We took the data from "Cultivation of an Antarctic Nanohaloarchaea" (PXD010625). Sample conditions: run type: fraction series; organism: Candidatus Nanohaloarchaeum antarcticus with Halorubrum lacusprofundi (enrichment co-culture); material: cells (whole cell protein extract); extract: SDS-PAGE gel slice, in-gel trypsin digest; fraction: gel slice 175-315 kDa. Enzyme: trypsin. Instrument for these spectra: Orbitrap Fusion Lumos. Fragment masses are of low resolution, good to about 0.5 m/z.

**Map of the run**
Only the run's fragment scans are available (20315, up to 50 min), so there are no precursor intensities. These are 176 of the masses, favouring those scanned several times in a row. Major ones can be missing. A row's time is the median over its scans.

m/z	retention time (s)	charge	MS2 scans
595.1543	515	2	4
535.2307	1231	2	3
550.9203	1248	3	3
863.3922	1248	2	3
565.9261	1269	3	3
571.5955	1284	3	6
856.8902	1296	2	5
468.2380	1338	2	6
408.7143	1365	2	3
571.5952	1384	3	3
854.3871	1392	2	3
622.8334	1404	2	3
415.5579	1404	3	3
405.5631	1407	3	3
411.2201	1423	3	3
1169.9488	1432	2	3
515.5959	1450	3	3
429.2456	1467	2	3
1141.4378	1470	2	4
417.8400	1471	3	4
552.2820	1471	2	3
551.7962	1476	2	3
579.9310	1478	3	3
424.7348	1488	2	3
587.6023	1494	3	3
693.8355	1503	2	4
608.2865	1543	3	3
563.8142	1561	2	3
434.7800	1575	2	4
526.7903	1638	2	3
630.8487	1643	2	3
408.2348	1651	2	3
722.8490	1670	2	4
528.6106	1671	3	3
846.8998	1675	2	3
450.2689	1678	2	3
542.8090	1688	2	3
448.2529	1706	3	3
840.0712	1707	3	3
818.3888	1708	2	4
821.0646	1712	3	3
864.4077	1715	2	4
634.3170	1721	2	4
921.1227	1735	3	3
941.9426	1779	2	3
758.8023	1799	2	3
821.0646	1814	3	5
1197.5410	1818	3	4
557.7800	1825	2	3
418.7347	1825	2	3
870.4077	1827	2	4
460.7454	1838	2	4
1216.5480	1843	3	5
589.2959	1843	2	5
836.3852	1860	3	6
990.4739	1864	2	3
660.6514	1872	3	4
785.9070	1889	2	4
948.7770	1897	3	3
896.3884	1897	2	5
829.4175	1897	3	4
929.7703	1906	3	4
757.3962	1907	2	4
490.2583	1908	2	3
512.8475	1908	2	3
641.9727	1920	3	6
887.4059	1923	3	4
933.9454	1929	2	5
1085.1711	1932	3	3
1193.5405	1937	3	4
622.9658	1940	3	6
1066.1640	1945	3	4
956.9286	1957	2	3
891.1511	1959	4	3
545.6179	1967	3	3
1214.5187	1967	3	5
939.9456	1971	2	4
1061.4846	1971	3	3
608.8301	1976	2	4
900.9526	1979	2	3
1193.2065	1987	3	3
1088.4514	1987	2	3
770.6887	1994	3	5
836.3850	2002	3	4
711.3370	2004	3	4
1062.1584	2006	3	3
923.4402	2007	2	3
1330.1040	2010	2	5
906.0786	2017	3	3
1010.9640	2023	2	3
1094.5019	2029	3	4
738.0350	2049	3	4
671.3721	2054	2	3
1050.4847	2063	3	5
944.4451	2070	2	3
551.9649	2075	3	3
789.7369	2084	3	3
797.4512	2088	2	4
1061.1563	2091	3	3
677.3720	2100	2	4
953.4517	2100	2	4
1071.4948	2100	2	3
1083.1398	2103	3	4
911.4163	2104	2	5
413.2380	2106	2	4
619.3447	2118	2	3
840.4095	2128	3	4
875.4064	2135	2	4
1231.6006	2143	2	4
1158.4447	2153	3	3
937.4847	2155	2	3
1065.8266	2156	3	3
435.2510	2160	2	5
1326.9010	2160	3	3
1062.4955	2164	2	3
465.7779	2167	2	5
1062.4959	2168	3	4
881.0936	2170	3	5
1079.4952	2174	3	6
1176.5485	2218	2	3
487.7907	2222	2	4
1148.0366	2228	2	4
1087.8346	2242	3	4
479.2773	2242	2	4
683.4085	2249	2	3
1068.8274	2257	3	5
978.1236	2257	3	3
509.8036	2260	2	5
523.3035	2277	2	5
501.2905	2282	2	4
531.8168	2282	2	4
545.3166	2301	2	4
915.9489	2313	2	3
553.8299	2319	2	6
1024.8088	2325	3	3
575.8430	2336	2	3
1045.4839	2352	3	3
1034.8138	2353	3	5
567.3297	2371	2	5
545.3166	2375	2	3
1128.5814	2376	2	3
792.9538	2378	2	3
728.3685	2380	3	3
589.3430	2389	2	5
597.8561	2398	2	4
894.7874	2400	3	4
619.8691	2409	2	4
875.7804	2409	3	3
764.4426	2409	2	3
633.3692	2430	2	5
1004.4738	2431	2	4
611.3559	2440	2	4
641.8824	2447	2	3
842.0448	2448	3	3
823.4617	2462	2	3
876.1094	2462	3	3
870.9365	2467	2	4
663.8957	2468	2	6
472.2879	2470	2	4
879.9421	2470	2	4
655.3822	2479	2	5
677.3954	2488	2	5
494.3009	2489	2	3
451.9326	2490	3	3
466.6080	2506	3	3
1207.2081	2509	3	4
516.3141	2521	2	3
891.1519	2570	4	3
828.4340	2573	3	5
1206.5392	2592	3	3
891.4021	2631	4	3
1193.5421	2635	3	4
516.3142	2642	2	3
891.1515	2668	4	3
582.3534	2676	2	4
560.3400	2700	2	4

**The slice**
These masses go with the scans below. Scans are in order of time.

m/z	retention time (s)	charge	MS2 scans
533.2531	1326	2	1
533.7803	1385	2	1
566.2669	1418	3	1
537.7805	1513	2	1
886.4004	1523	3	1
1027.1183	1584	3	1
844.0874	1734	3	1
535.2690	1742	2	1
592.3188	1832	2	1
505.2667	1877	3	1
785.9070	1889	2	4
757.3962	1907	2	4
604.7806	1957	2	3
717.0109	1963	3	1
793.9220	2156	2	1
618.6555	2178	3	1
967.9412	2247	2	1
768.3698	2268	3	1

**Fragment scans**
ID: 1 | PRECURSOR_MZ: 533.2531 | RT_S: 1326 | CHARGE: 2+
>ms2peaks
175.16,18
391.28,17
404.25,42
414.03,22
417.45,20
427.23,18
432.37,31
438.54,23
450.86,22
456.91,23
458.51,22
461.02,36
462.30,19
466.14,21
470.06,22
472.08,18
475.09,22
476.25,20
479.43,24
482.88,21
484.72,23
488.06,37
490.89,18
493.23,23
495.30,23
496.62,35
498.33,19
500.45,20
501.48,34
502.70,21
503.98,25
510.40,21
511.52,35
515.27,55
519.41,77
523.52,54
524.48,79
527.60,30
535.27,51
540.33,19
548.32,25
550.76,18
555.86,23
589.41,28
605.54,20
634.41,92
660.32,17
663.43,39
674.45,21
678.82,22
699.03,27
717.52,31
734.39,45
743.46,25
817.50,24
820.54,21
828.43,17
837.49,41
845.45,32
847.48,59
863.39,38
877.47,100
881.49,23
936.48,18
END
ID: SMLESGSAQR
Est. probability: 0.90
Alternatives: none found
Assignments: 175.16 (y1) | 461.02 (b4 or y4) | 524.48 (precursor-H2O(2+)) | 548.32 (b5) | 734.39 (y7) | 847.48 (y8)

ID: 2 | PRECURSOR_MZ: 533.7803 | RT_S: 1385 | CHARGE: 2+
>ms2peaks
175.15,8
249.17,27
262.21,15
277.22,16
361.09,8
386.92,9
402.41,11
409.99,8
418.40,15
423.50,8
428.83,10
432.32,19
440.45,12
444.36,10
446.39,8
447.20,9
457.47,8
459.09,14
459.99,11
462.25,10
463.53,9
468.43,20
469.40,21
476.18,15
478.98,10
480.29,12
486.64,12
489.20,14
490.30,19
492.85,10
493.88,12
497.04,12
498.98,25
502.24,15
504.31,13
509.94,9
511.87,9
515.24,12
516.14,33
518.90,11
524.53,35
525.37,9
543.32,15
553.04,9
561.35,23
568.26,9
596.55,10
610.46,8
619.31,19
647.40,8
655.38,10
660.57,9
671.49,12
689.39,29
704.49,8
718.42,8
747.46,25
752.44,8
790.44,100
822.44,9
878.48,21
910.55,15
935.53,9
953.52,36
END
ID: unassigned

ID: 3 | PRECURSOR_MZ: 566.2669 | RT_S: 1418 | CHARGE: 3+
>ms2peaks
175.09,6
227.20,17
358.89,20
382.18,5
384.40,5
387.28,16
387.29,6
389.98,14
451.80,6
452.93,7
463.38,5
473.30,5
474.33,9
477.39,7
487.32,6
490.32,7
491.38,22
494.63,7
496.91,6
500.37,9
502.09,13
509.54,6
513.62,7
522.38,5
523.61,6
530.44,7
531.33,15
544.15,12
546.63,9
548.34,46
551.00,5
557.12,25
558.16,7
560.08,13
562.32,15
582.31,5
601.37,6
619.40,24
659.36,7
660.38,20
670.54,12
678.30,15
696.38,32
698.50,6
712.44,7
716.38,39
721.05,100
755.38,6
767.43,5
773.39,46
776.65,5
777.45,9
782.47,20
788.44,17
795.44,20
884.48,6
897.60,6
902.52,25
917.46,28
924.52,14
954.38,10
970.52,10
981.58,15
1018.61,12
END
ID: EHDLSNVEGPAGTTNR
Est. probability: 0.99
Alternatives: none found
Assignments: 175.09 (y1) | 358.89 (y7(2+)) | 382.18 (b3) | 387.28 (y8(2+)) | 451.80 (y9(2+)) | 473.30 (y4-H2O) | 474.33 (y4-NH3) | 491.38 (y4 or b9(2+)) | 530.44 (y5-H2O) | 548.34 (y5) | 582.31 (b5) | 601.37 (y6-H2O) | 619.40 (y6) | 678.30 (b6-H2O) | 696.38 (b6) | 698.50 (y7-H2O) | 716.38 (y7) | 767.43 (a7) | 773.39 (y8) | 777.45 (b7-H2O) | 795.44 (b7) | 884.48 (y9-H2O) | 902.52 (y9) | 924.52 (b8) | 981.58 (b9)

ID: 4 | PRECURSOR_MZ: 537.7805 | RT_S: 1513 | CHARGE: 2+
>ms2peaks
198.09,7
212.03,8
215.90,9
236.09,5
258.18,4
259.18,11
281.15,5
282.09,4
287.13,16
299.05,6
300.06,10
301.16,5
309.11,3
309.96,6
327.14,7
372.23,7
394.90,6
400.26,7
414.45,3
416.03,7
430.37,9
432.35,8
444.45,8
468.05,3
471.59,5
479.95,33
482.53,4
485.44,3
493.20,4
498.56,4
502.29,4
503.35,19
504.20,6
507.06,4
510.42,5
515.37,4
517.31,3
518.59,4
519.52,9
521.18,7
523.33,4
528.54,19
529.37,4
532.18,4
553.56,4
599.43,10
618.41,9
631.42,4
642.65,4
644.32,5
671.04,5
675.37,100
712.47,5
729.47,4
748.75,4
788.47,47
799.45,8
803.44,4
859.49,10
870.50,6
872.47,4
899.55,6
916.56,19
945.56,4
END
ID: ASGAIGDAGSLR
Est. probability: 0.99
Alternatives: none found
Assignments: 198.09 (b3-H2O) | 259.18 (a4) | 287.13 (b4) | 372.23 (a5) | 400.26 (b5) | 430.37 (y9(2+)) | 432.35 (y4) | 503.35 (y5) | 504.20 (y5+i) | 618.41 (y6) | 675.37 (y7) | 788.47 (y8) | 859.49 (y9) | 872.47 (a11) | 899.55 (y10-NH3) | 916.56 (y10)

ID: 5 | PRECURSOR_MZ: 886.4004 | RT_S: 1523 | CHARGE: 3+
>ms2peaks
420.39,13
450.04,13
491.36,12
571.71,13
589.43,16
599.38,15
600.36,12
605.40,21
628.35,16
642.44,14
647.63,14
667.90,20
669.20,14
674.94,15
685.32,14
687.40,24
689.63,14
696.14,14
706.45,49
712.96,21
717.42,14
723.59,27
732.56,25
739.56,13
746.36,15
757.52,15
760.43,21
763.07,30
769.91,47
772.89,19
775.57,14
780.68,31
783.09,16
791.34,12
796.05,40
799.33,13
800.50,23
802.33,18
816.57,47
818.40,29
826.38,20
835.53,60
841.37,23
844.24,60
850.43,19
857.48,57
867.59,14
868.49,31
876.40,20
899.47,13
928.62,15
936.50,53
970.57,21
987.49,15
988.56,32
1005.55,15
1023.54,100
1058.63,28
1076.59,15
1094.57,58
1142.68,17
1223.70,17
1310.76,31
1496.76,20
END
ID: IGGATDTAETAATGESEASTETNASTGR as its M+1 isotope
Est. probability: 0.99
Alternatives: none found
Assignments: 420.39 (y4) | 491.36 (y5) | 605.40 (y6) | 687.40 (b8) | 706.45 (y7) | 717.42 (b16(2+)) | 772.89 (b17-H2O(2+)) | 799.33 (y16(2+)) | 816.57 (b9) | 835.53 (y8) | 899.47 (b10-H2O) | 936.50 (y9) | 970.57 (b11-H2O) | 988.56 (b11) | 1005.55 (y10-H2O) | 1023.54 (y10) | 1076.59 (y11-H2O) | 1094.57 (y11) | 1142.68 (b13-H2O) | 1223.70 (y12) | 1310.76 (y13) | 1496.76 (y15)

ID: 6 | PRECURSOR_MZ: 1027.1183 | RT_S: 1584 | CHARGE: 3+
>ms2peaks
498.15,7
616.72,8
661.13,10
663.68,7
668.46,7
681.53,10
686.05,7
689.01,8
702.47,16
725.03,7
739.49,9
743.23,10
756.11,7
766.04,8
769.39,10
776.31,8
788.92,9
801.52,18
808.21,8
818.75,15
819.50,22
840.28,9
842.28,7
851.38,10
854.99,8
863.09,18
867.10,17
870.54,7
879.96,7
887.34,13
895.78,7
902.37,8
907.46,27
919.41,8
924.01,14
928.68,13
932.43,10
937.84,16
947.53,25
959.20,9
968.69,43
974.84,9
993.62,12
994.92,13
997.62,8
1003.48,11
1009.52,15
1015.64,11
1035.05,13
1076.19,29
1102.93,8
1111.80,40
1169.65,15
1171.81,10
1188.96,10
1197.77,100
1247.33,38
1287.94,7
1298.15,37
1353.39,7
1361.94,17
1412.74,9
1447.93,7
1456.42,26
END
ID: APSTETVGDASQPSDC[+57.0215]DEATRSDAVEIDR
Est. probability: 0.90
Alternatives: none found
Assignments: 668.46 (b7-H2O) | 681.53 (y12(2+)) | 702.47 (y6) | 743.23 (b8) | 818.75 (y14(2+)) | 840.28 (b9-H2O) | 887.34 (y8-NH3) | 968.69 (y17(2+)) | 1076.19 (y19(2+)) | 1111.80 (y20(2+)) | 1197.77 (y22(2+)) | 1247.33 (y23(2+)) | 1361.94 (y25(2+) or y12) | 1412.74 (y26(2+)) | 1456.42 (y27(2+))

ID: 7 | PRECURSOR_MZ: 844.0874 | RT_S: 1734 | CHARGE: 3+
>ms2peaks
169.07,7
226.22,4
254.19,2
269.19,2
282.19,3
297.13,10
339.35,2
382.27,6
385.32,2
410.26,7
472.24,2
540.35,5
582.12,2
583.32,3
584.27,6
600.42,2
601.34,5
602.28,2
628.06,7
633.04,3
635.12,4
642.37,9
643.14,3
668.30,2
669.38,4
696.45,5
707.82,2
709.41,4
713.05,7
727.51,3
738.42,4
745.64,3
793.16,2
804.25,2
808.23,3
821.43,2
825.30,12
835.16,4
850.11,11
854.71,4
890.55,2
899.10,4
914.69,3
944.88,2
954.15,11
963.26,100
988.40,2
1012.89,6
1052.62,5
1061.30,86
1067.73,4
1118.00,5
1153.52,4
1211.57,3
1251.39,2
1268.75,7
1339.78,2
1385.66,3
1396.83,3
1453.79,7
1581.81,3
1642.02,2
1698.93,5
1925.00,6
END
ID: GAPAIPVPEGGMGGAGGSGGEQRPPQAK
Est. probability: 0.99
Alternatives: none found
Assignments: 226.22 (b3) | 269.19 (a4) | 297.13 (b4) | 382.27 (a5) | 410.26 (b5) | 540.35 (y5) | 635.12 (y13(2+)) | 642.37 (y21(3+)) | 696.45 (y6) | 727.51 (y16(2+)) | 821.43 (y18(2+)) | 825.30 (y27(3+)) | 850.11 (y19(2+)) | 914.69 (y20(2+)) | 954.15 (y21-H2O(2+)) | 963.26 (y21(2+)) | 1061.30 (y23(2+)) | 1067.73 (y10) | 1211.57 (y12) | 1268.75 (y13) | 1339.78 (y14) | 1396.83 (y15) | 1453.79 (y16) | 1698.93 (y19) | 1925.00 (y21)

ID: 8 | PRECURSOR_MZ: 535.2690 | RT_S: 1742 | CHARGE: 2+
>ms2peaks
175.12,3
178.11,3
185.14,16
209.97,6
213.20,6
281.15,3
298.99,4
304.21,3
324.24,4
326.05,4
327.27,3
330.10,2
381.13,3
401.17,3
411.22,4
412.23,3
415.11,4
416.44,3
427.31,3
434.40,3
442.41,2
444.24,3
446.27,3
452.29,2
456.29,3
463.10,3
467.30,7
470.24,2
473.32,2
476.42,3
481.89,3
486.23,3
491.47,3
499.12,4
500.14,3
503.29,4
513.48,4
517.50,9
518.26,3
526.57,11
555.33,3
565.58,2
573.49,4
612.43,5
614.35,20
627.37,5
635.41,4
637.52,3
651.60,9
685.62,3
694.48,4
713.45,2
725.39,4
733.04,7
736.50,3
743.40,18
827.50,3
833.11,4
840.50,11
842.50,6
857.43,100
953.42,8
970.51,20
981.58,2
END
ID: VLNEFYER
Est. probability: 0.99
Alternatives: none found
Assignments: 175.12 (y1) | 185.14 (a2) | 213.20 (b2) | 304.21 (y2) | 327.27 (b3) | 456.29 (b4) | 467.30 (y3) | 526.57 (precursor-H2O(2+)) | 614.35 (y4) | 725.39 (y5-H2O) | 743.40 (y5) | 840.50 (y6-NH3) | 857.43 (y6) | 970.51 (y7)

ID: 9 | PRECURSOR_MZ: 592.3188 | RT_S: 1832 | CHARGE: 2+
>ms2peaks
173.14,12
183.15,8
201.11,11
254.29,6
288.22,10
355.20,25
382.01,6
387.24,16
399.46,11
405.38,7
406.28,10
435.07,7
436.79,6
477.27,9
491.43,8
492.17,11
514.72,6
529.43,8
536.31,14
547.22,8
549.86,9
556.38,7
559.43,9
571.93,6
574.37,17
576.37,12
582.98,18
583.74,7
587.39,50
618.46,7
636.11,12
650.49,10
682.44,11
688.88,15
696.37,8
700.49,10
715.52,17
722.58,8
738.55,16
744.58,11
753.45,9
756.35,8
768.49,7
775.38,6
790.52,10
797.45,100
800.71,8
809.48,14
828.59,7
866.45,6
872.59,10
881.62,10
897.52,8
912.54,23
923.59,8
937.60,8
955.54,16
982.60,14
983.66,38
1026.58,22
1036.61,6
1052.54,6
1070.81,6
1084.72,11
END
ID: VTADPLPDSLR
Est. probability: 0.99
Alternatives: none found
Assignments: 173.14 (a2) | 183.15 (b2-H2O) | 201.11 (b2) | 254.29 (b3-H2O) | 288.22 (y2) | 387.24 (b4) | 399.46 (y7(2+)) | 587.39 (y5) | 682.44 (y6-H2O) | 700.49 (y6) | 797.45 (y7) | 809.48 (b8) | 912.54 (y8) | 983.66 (y9) | 1084.72 (y10)

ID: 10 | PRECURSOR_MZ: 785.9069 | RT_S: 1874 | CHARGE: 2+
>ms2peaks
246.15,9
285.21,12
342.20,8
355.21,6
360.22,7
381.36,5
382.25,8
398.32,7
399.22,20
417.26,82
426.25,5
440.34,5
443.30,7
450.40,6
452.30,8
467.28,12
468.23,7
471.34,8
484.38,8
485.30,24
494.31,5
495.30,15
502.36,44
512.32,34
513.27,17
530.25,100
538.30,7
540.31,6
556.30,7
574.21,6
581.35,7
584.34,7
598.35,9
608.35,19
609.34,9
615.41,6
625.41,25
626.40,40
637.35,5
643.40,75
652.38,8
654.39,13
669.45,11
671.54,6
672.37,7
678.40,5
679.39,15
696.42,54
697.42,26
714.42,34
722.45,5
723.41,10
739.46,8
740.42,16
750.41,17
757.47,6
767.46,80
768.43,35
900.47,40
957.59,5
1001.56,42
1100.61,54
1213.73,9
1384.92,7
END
ID: SVGNIVTPE[+57.0215]EAIER
Est. probability: 0.35
Alternatives: SVGNIVTPEE[+57.0215]AIER, 0.35; another sequence or form, 0.30
Assignments under the best match: 399.22 (y3-H2O) | 417.26 (y3) | 443.30 (a5) | 471.34 (b5) | 598.35 (y10-H2O(2+)) | 654.39 (b7-NH3) | 671.54 (b7) | 740.42 (a8) | 750.41 (b8-H2O) | 900.47 (y7) | 1001.56 (y8) | 1100.61 (y9) | 1213.73 (y10)

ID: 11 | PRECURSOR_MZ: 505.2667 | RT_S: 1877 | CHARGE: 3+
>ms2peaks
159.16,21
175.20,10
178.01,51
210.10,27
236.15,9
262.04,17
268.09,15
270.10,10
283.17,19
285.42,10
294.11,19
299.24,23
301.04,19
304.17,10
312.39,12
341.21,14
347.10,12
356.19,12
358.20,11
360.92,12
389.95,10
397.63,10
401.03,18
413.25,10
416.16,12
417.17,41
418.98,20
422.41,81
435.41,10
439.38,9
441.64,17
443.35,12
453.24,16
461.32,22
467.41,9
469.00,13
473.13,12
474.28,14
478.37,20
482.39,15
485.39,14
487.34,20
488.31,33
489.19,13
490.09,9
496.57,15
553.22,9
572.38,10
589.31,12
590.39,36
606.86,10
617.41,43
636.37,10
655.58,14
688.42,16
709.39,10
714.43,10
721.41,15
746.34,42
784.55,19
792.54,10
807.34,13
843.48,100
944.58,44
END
ID: SVGNIVTPEEAIER
Est. probability: 0.99
Alternatives: none found
Assignments: 159.16 (a2) | 175.20 (y1) | 304.17 (y2) | 341.21 (b4-NH3) | 358.20 (b4) | 417.17 (y3) | 422.41 (y7(2+)) | 453.24 (b5-H2O) | 473.13 (y8(2+)) | 488.31 (y4) | 489.19 (y4+i) | 617.41 (y5) | 746.34 (y6) | 843.48 (y7) | 944.58 (y8)

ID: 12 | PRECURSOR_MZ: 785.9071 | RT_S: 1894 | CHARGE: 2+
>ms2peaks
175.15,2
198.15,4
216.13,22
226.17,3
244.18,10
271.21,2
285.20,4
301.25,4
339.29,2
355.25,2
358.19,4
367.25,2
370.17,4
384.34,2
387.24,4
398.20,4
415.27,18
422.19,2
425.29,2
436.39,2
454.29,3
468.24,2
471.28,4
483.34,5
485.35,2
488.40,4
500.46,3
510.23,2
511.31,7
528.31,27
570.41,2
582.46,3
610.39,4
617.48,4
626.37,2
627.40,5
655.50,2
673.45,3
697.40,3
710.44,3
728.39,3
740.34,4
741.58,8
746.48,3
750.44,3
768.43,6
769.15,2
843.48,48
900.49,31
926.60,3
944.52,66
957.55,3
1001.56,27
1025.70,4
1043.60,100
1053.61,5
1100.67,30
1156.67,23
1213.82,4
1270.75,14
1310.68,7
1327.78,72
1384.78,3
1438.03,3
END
ID: [+57.0215]-SVGNIVTPEEAIER
Est. probability: 0.35
Alternatives: another sequence or form, 0.65
Assignments: 175.15 (y1) | 216.13 (a2) | 226.17 (b2-H2O) | 244.18 (b2) | 301.25 (b3) | 387.24 (a4) | 398.20 (b4-NH3) | 415.27 (b4) | 471.28 (y4-NH3) | 488.40 (y4) | 500.46 (a5) | 510.23 (b5-H2O) | 511.31 (b5-NH3) | 528.31 (b5) | 610.39 (b6-NH3) | 617.48 (y5) | 627.40 (b6) | 710.44 (b7-H2O) | 746.48 (y6) | 843.48 (y7) | 944.52 (y8) | 1043.60 (y9) | 1156.67 (y10) | 1270.75 (y11) | 1310.68 (y12-NH3) | 1327.78 (y12)

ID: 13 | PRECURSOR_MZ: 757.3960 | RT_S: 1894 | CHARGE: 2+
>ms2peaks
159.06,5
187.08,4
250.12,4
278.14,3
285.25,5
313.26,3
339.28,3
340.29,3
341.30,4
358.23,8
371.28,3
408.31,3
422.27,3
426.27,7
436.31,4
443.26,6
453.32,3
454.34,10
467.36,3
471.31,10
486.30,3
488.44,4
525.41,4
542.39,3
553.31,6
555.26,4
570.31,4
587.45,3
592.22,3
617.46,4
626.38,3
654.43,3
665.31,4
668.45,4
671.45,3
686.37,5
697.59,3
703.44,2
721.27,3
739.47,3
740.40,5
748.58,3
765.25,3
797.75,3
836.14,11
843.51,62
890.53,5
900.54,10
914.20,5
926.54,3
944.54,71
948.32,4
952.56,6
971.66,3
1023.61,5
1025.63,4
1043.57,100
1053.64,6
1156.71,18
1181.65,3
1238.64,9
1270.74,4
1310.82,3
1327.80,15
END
The same neutral mass as scan 11, in a different charge state and at about the same time. Recurring here: that scan's b4, y4, y5, y7, y7(2+) and y8.
ID: SVGNIVTPEEAIER
Est. probability: 0.99
Alternatives: none found
Assignments: 187.08 (b2) | 340.29 (b4-H2O) | 341.30 (b4-NH3) | 358.23 (b4) | 422.27 (y7(2+)) | 443.26 (a5) | 453.32 (b5-H2O) | 454.34 (b5-NH3) | 471.31 (b5) | 488.44 (y4) | 542.39 (a6) | 553.31 (b6-NH3) | 570.31 (b6) | 617.46 (y5) | 654.43 (b7-NH3) | 671.45 (b7) | 748.58 (precursor-H2O(2+)) | 843.51 (y7) | 926.54 (y8-H2O) | 944.54 (y8) | 1025.63 (y9-H2O) | 1043.57 (y9) | 1156.71 (y10) | 1270.74 (y11) | 1327.80 (y12)

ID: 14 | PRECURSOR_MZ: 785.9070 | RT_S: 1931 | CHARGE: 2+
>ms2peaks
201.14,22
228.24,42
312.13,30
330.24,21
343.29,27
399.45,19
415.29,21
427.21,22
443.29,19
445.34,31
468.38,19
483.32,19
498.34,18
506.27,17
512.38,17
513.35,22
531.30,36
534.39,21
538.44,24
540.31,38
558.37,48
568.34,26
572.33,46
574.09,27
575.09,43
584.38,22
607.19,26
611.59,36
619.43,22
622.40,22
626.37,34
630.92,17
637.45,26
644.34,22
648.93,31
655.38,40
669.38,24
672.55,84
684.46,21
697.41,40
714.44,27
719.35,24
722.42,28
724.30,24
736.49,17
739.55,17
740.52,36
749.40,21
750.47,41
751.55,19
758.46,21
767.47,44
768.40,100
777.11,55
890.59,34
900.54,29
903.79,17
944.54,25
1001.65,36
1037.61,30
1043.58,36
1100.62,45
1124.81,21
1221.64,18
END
ID: SVGNIVTPEEAIE[+57.0215]R
Est. probability: 0.10
Alternatives: [+57.0215]-SVGNIVTPEEAIER, 0.10; SVGNIVTPE[+57.0215]EAIER, 0.10; SVGNIVTPEE[+57.0215]AIER, 0.10; another sequence or form, 0.60
Assignments under the best match: 330.24 (a4) | 343.29 (y2-H2O) | 443.29 (a5) | 750.47 (b8-H2O) | 751.55 (b8-H2O+i) | 768.40 (b8) | 777.11 (precursor-H2O(2+)) | 900.54 (y7) | 1001.65 (y8) | 1100.62 (y9)

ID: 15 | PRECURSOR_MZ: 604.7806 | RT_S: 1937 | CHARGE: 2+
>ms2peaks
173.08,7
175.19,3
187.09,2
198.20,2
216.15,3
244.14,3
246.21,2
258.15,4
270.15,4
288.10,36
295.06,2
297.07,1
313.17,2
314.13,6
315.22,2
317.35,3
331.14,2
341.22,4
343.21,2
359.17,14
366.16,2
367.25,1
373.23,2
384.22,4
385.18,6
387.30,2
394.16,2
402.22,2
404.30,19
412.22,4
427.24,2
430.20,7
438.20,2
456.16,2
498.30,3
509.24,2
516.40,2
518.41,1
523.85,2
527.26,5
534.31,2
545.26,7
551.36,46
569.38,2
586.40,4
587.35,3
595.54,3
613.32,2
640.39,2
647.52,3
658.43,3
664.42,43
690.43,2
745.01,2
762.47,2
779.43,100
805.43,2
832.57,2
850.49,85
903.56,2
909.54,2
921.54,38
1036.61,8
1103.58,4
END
ID: DGDAADLFSAAR
Est. probability: 0.99
Alternatives: none found
Assignments: 173.08 (b2) | 175.19 (y1) | 246.21 (y2) | 270.15 (b3-H2O) | 288.10 (b3) | 317.35 (y3) | 331.14 (a4) | 341.22 (b4-H2O) | 359.17 (b4) | 387.30 (y4-NH3) | 402.22 (a5) | 404.30 (y4) | 412.22 (b5-H2O) | 430.20 (b5) | 527.26 (b6-H2O) | 545.26 (b6) | 551.36 (y5) | 640.39 (b7-H2O) | 658.43 (b7) | 664.42 (y6) | 779.43 (y7) | 805.43 (b8) | 850.49 (y8) | 903.56 (y9-H2O) | 921.54 (y9) | 1036.61 (y10)

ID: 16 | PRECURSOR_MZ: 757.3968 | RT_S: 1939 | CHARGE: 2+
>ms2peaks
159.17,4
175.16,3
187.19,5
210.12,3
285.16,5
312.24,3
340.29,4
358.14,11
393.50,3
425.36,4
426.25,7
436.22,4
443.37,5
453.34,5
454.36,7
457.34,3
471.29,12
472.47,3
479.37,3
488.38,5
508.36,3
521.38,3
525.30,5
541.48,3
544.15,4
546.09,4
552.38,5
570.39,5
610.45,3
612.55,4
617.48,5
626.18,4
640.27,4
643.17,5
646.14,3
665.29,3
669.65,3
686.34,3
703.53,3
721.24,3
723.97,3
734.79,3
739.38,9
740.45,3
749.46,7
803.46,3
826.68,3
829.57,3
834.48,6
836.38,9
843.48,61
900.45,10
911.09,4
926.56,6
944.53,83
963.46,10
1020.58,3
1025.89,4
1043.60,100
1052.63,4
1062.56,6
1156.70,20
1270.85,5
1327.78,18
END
Same neutral mass as scan 11, in a different charge state. Recurring here: scan 11's b4, y1, y4, y5, y7 and y8.
ID: SVGNIVTPEEAIER
Est. probability: 0.99
Alternatives: none found
Assignments: 159.17 (a2) | 175.16 (y1) | 187.19 (b2) | 340.29 (b4-H2O) | 358.14 (b4) | 443.37 (a5) | 453.34 (b5-H2O) | 454.36 (b5-NH3) | 471.29 (b5) | 472.47 (b5+i) | 488.38 (y4) | 552.38 (b6-H2O) | 570.39 (b6) | 617.48 (y5) | 843.48 (y7) | 926.56 (y8-H2O) | 944.53 (y8) | 1043.60 (y9) | 1156.70 (y10) | 1270.85 (y11) | 1327.78 (y12)

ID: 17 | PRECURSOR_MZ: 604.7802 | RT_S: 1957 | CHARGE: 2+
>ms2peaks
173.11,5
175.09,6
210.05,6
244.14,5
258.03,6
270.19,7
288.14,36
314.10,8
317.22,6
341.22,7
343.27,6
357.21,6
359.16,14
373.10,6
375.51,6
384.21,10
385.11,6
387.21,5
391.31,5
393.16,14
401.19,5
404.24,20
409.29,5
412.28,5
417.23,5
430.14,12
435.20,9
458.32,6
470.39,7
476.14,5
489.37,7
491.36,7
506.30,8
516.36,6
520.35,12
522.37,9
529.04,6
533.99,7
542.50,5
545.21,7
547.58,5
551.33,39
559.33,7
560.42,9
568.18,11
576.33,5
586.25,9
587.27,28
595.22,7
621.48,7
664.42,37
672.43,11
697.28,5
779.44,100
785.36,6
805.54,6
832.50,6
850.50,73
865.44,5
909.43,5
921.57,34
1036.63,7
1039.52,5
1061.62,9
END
The same precursor as scan 15 and at about the same time. Shared peaks include scan 15's y3, y4, y5, y6, y7, y8, y9 and y10.
ID: DGDAADLFSAAR
Est. probability: 0.99
Alternatives: none found
Assignments: 173.11 (b2) | 175.09 (y1) | 270.19 (b3-H2O) | 288.14 (b3) | 317.22 (y3) | 341.22 (b4-H2O) | 359.16 (b4) | 387.21 (y4-NH3) | 404.24 (y4) | 412.28 (b5-H2O) | 430.14 (b5) | 545.21 (b6) | 551.33 (y5) | 664.42 (y6) | 779.44 (y7) | 832.50 (y8-H2O) | 850.50 (y8) | 921.57 (y9) | 1036.63 (y10)

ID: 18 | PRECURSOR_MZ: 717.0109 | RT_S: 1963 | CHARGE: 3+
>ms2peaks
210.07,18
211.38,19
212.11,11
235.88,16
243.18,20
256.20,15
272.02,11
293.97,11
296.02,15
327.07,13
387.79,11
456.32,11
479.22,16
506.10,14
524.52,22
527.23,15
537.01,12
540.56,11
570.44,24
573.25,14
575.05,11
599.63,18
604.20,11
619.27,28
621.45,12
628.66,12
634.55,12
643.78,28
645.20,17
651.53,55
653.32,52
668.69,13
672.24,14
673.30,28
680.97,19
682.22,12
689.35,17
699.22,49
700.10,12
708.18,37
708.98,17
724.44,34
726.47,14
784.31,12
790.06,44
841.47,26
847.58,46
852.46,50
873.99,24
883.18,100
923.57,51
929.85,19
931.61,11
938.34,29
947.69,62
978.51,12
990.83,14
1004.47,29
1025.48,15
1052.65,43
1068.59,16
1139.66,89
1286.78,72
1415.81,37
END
ID: AALEADYEFSEAQAEHIVR
Est. probability: 0.99
Alternatives: none found
Assignments: 256.20 (b3) | 456.32 (b5) | 506.10 (b9(2+)) | 524.52 (y4) | 527.23 (y9(2+) or y13(3+)) | 540.56 (b10-H2O(2+)) | 570.44 (y10(2+)) | 643.78 (y11(2+)) | 653.32 (y5) | 708.18 (y12(2+)) | 724.44 (y6) | 790.06 (y13(2+)) | 847.58 (y14(2+)) | 852.46 (y7) | 883.18 (y15(2+)) | 923.57 (y8) | 947.69 (y16(2+)) | 1004.47 (y17(2+)) | 1052.65 (y9) | 1139.66 (y10) | 1286.78 (y11) | 1415.81 (y12)

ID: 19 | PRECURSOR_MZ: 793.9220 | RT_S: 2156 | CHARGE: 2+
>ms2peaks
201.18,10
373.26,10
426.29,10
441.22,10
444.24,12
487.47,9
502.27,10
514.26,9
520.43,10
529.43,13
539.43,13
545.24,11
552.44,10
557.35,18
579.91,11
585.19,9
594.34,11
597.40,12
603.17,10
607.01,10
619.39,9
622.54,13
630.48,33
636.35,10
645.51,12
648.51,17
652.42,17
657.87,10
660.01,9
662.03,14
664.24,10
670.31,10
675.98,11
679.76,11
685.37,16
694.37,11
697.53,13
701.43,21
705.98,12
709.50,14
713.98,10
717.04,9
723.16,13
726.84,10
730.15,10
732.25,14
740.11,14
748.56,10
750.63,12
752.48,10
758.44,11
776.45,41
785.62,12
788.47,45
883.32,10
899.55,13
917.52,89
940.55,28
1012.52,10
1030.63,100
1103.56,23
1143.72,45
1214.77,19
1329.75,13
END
ID: GVTDALLESAGAEVVR
Est. probability: 0.99
Alternatives: none found
Assignments: 373.26 (b4 or y3) | 426.29 (b5-H2O) | 444.24 (b5) | 502.27 (y4) | 529.43 (a6) | 539.43 (b6-H2O) | 557.35 (b6) | 630.48 (y6) | 652.42 (b7-H2O) | 670.31 (b7) | 701.43 (y7) | 788.47 (y8) | 899.55 (y9-H2O) | 917.52 (y9) | 1030.63 (y10) | 1143.72 (y11) | 1214.77 (y12) | 1329.75 (y13)

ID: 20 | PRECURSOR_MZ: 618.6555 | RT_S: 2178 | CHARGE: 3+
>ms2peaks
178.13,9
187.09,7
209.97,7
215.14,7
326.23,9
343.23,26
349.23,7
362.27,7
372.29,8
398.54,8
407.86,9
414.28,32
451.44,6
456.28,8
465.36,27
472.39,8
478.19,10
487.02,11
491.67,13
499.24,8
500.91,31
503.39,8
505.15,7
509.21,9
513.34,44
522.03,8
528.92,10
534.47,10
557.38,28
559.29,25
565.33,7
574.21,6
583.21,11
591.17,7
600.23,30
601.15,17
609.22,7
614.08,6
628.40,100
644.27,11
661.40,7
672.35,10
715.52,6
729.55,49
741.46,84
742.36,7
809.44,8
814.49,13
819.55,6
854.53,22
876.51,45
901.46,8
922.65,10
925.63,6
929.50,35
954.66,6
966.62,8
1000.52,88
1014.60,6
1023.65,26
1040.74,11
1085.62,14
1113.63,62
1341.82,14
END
ID: GRMPDSVADALLDVAPAR
Est. probability: 0.99
Alternatives: none found
Assignments: 326.23 (y3-NH3) | 343.23 (y3) | 372.29 (b7(2+)) | 407.86 (b8(2+)) | 414.28 (y4) | 456.28 (b9-H2O(2+)) | 465.36 (b9(2+)) | 500.91 (b10(2+)) | 513.34 (y5) | 557.38 (b5 or b11(2+)) | 614.08 (b12(2+)) | 628.40 (y6) | 644.27 (b6) | 741.46 (y7) | 742.36 (y7+i) | 814.49 (b8) | 854.53 (y8) | 925.63 (y9) | 929.50 (b9) | 1000.52 (b10) | 1023.65 (y10-NH3) | 1040.74 (y10) | 1113.63 (b11) | 1341.82 (b13)

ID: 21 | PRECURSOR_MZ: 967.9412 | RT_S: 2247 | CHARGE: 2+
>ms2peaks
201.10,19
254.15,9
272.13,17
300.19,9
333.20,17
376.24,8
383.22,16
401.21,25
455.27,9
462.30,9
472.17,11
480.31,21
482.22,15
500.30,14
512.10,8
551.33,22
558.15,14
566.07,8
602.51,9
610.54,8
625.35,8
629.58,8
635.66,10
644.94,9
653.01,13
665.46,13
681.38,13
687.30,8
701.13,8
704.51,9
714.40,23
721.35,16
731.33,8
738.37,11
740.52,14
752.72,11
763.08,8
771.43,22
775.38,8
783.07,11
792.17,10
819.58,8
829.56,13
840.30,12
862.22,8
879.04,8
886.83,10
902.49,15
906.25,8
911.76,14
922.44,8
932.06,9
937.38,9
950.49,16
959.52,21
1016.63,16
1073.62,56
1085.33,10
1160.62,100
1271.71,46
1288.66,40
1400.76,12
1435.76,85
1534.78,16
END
ID: EAAEVFQSGGGMGYAFWK
Est. probability: 0.99
Alternatives: none found
Assignments: 201.10 (b2) | 254.15 (b3-H2O) | 272.13 (b3) | 333.20 (y2) | 383.22 (b4-H2O) | 401.21 (b4) | 462.30 (y3-H2O) | 480.31 (y3) | 482.22 (b5-H2O) | 500.30 (b5) | 551.33 (y4) | 644.94 (y12(2+)) | 714.40 (y5) | 771.43 (y6) | 775.38 (b7) | 902.49 (y7) | 1073.62 (y10) | 1160.62 (y11) | 1271.71 (y12-NH3) | 1288.66 (y12) | 1435.76 (y13) | 1534.78 (y14)

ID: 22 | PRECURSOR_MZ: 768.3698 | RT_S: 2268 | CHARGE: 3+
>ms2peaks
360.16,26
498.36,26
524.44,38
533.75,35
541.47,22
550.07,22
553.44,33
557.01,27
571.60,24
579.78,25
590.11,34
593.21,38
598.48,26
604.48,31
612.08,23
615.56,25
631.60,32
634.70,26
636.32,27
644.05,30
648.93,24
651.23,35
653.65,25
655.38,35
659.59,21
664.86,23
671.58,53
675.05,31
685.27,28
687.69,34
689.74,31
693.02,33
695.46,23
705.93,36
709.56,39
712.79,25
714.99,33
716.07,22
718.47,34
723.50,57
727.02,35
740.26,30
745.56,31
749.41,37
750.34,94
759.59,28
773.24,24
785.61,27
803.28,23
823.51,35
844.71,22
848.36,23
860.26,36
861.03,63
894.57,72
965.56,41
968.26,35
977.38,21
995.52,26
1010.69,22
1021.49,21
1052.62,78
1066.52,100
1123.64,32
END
ID: DDRSDASTFALASAATEYAALR as its M+1 isotope
Est. probability: 0.90
Alternatives: none found
Assignments: 498.36 (b9(2+)) | 533.75 (b10(2+)) | 740.26 (b15(2+)) | 823.51 (y7) | 848.36 (b8) | 894.57 (y8) | 965.56 (y9) | 977.38 (b9-H2O) | 995.52 (b9) | 1052.62 (y10) | 1066.52 (b10) | 1123.64 (y11)

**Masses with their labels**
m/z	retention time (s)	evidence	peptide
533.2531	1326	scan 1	SMLESGSAQR
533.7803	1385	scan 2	no label
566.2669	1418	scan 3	EHDLSNVEGPAGTTNR
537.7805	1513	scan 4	ASGAIGDAGSLR
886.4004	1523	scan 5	IGGATDTAETAATGESEASTETNASTGR as its M+1 isotope
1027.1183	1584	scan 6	APSTETVGDASQPSDC[+57.0215]DEATRSDAVEIDR
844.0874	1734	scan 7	GAPAIPVPEGGMGGAGGSGGEQRPPQAK
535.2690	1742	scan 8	VLNEFYER
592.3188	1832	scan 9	VTADPLPDSLR
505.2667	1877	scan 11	SVGNIVTPEEAIER
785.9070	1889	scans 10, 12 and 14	SVGNIVTPE[+57.0215]EAIER (only a guess)
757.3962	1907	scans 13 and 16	SVGNIVTPEEAIER
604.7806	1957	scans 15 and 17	DGDAADLFSAAR
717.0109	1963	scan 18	AALEADYEFSEAQAEHIVR
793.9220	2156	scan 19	GVTDALLESAGAEVVR
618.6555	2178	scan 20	GRMPDSVADALLDVAPAR
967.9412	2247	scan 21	EAAEVFQSGGGMGYAFWK
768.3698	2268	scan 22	DDRSDASTFALASAATEYAALR as its M+1 isotope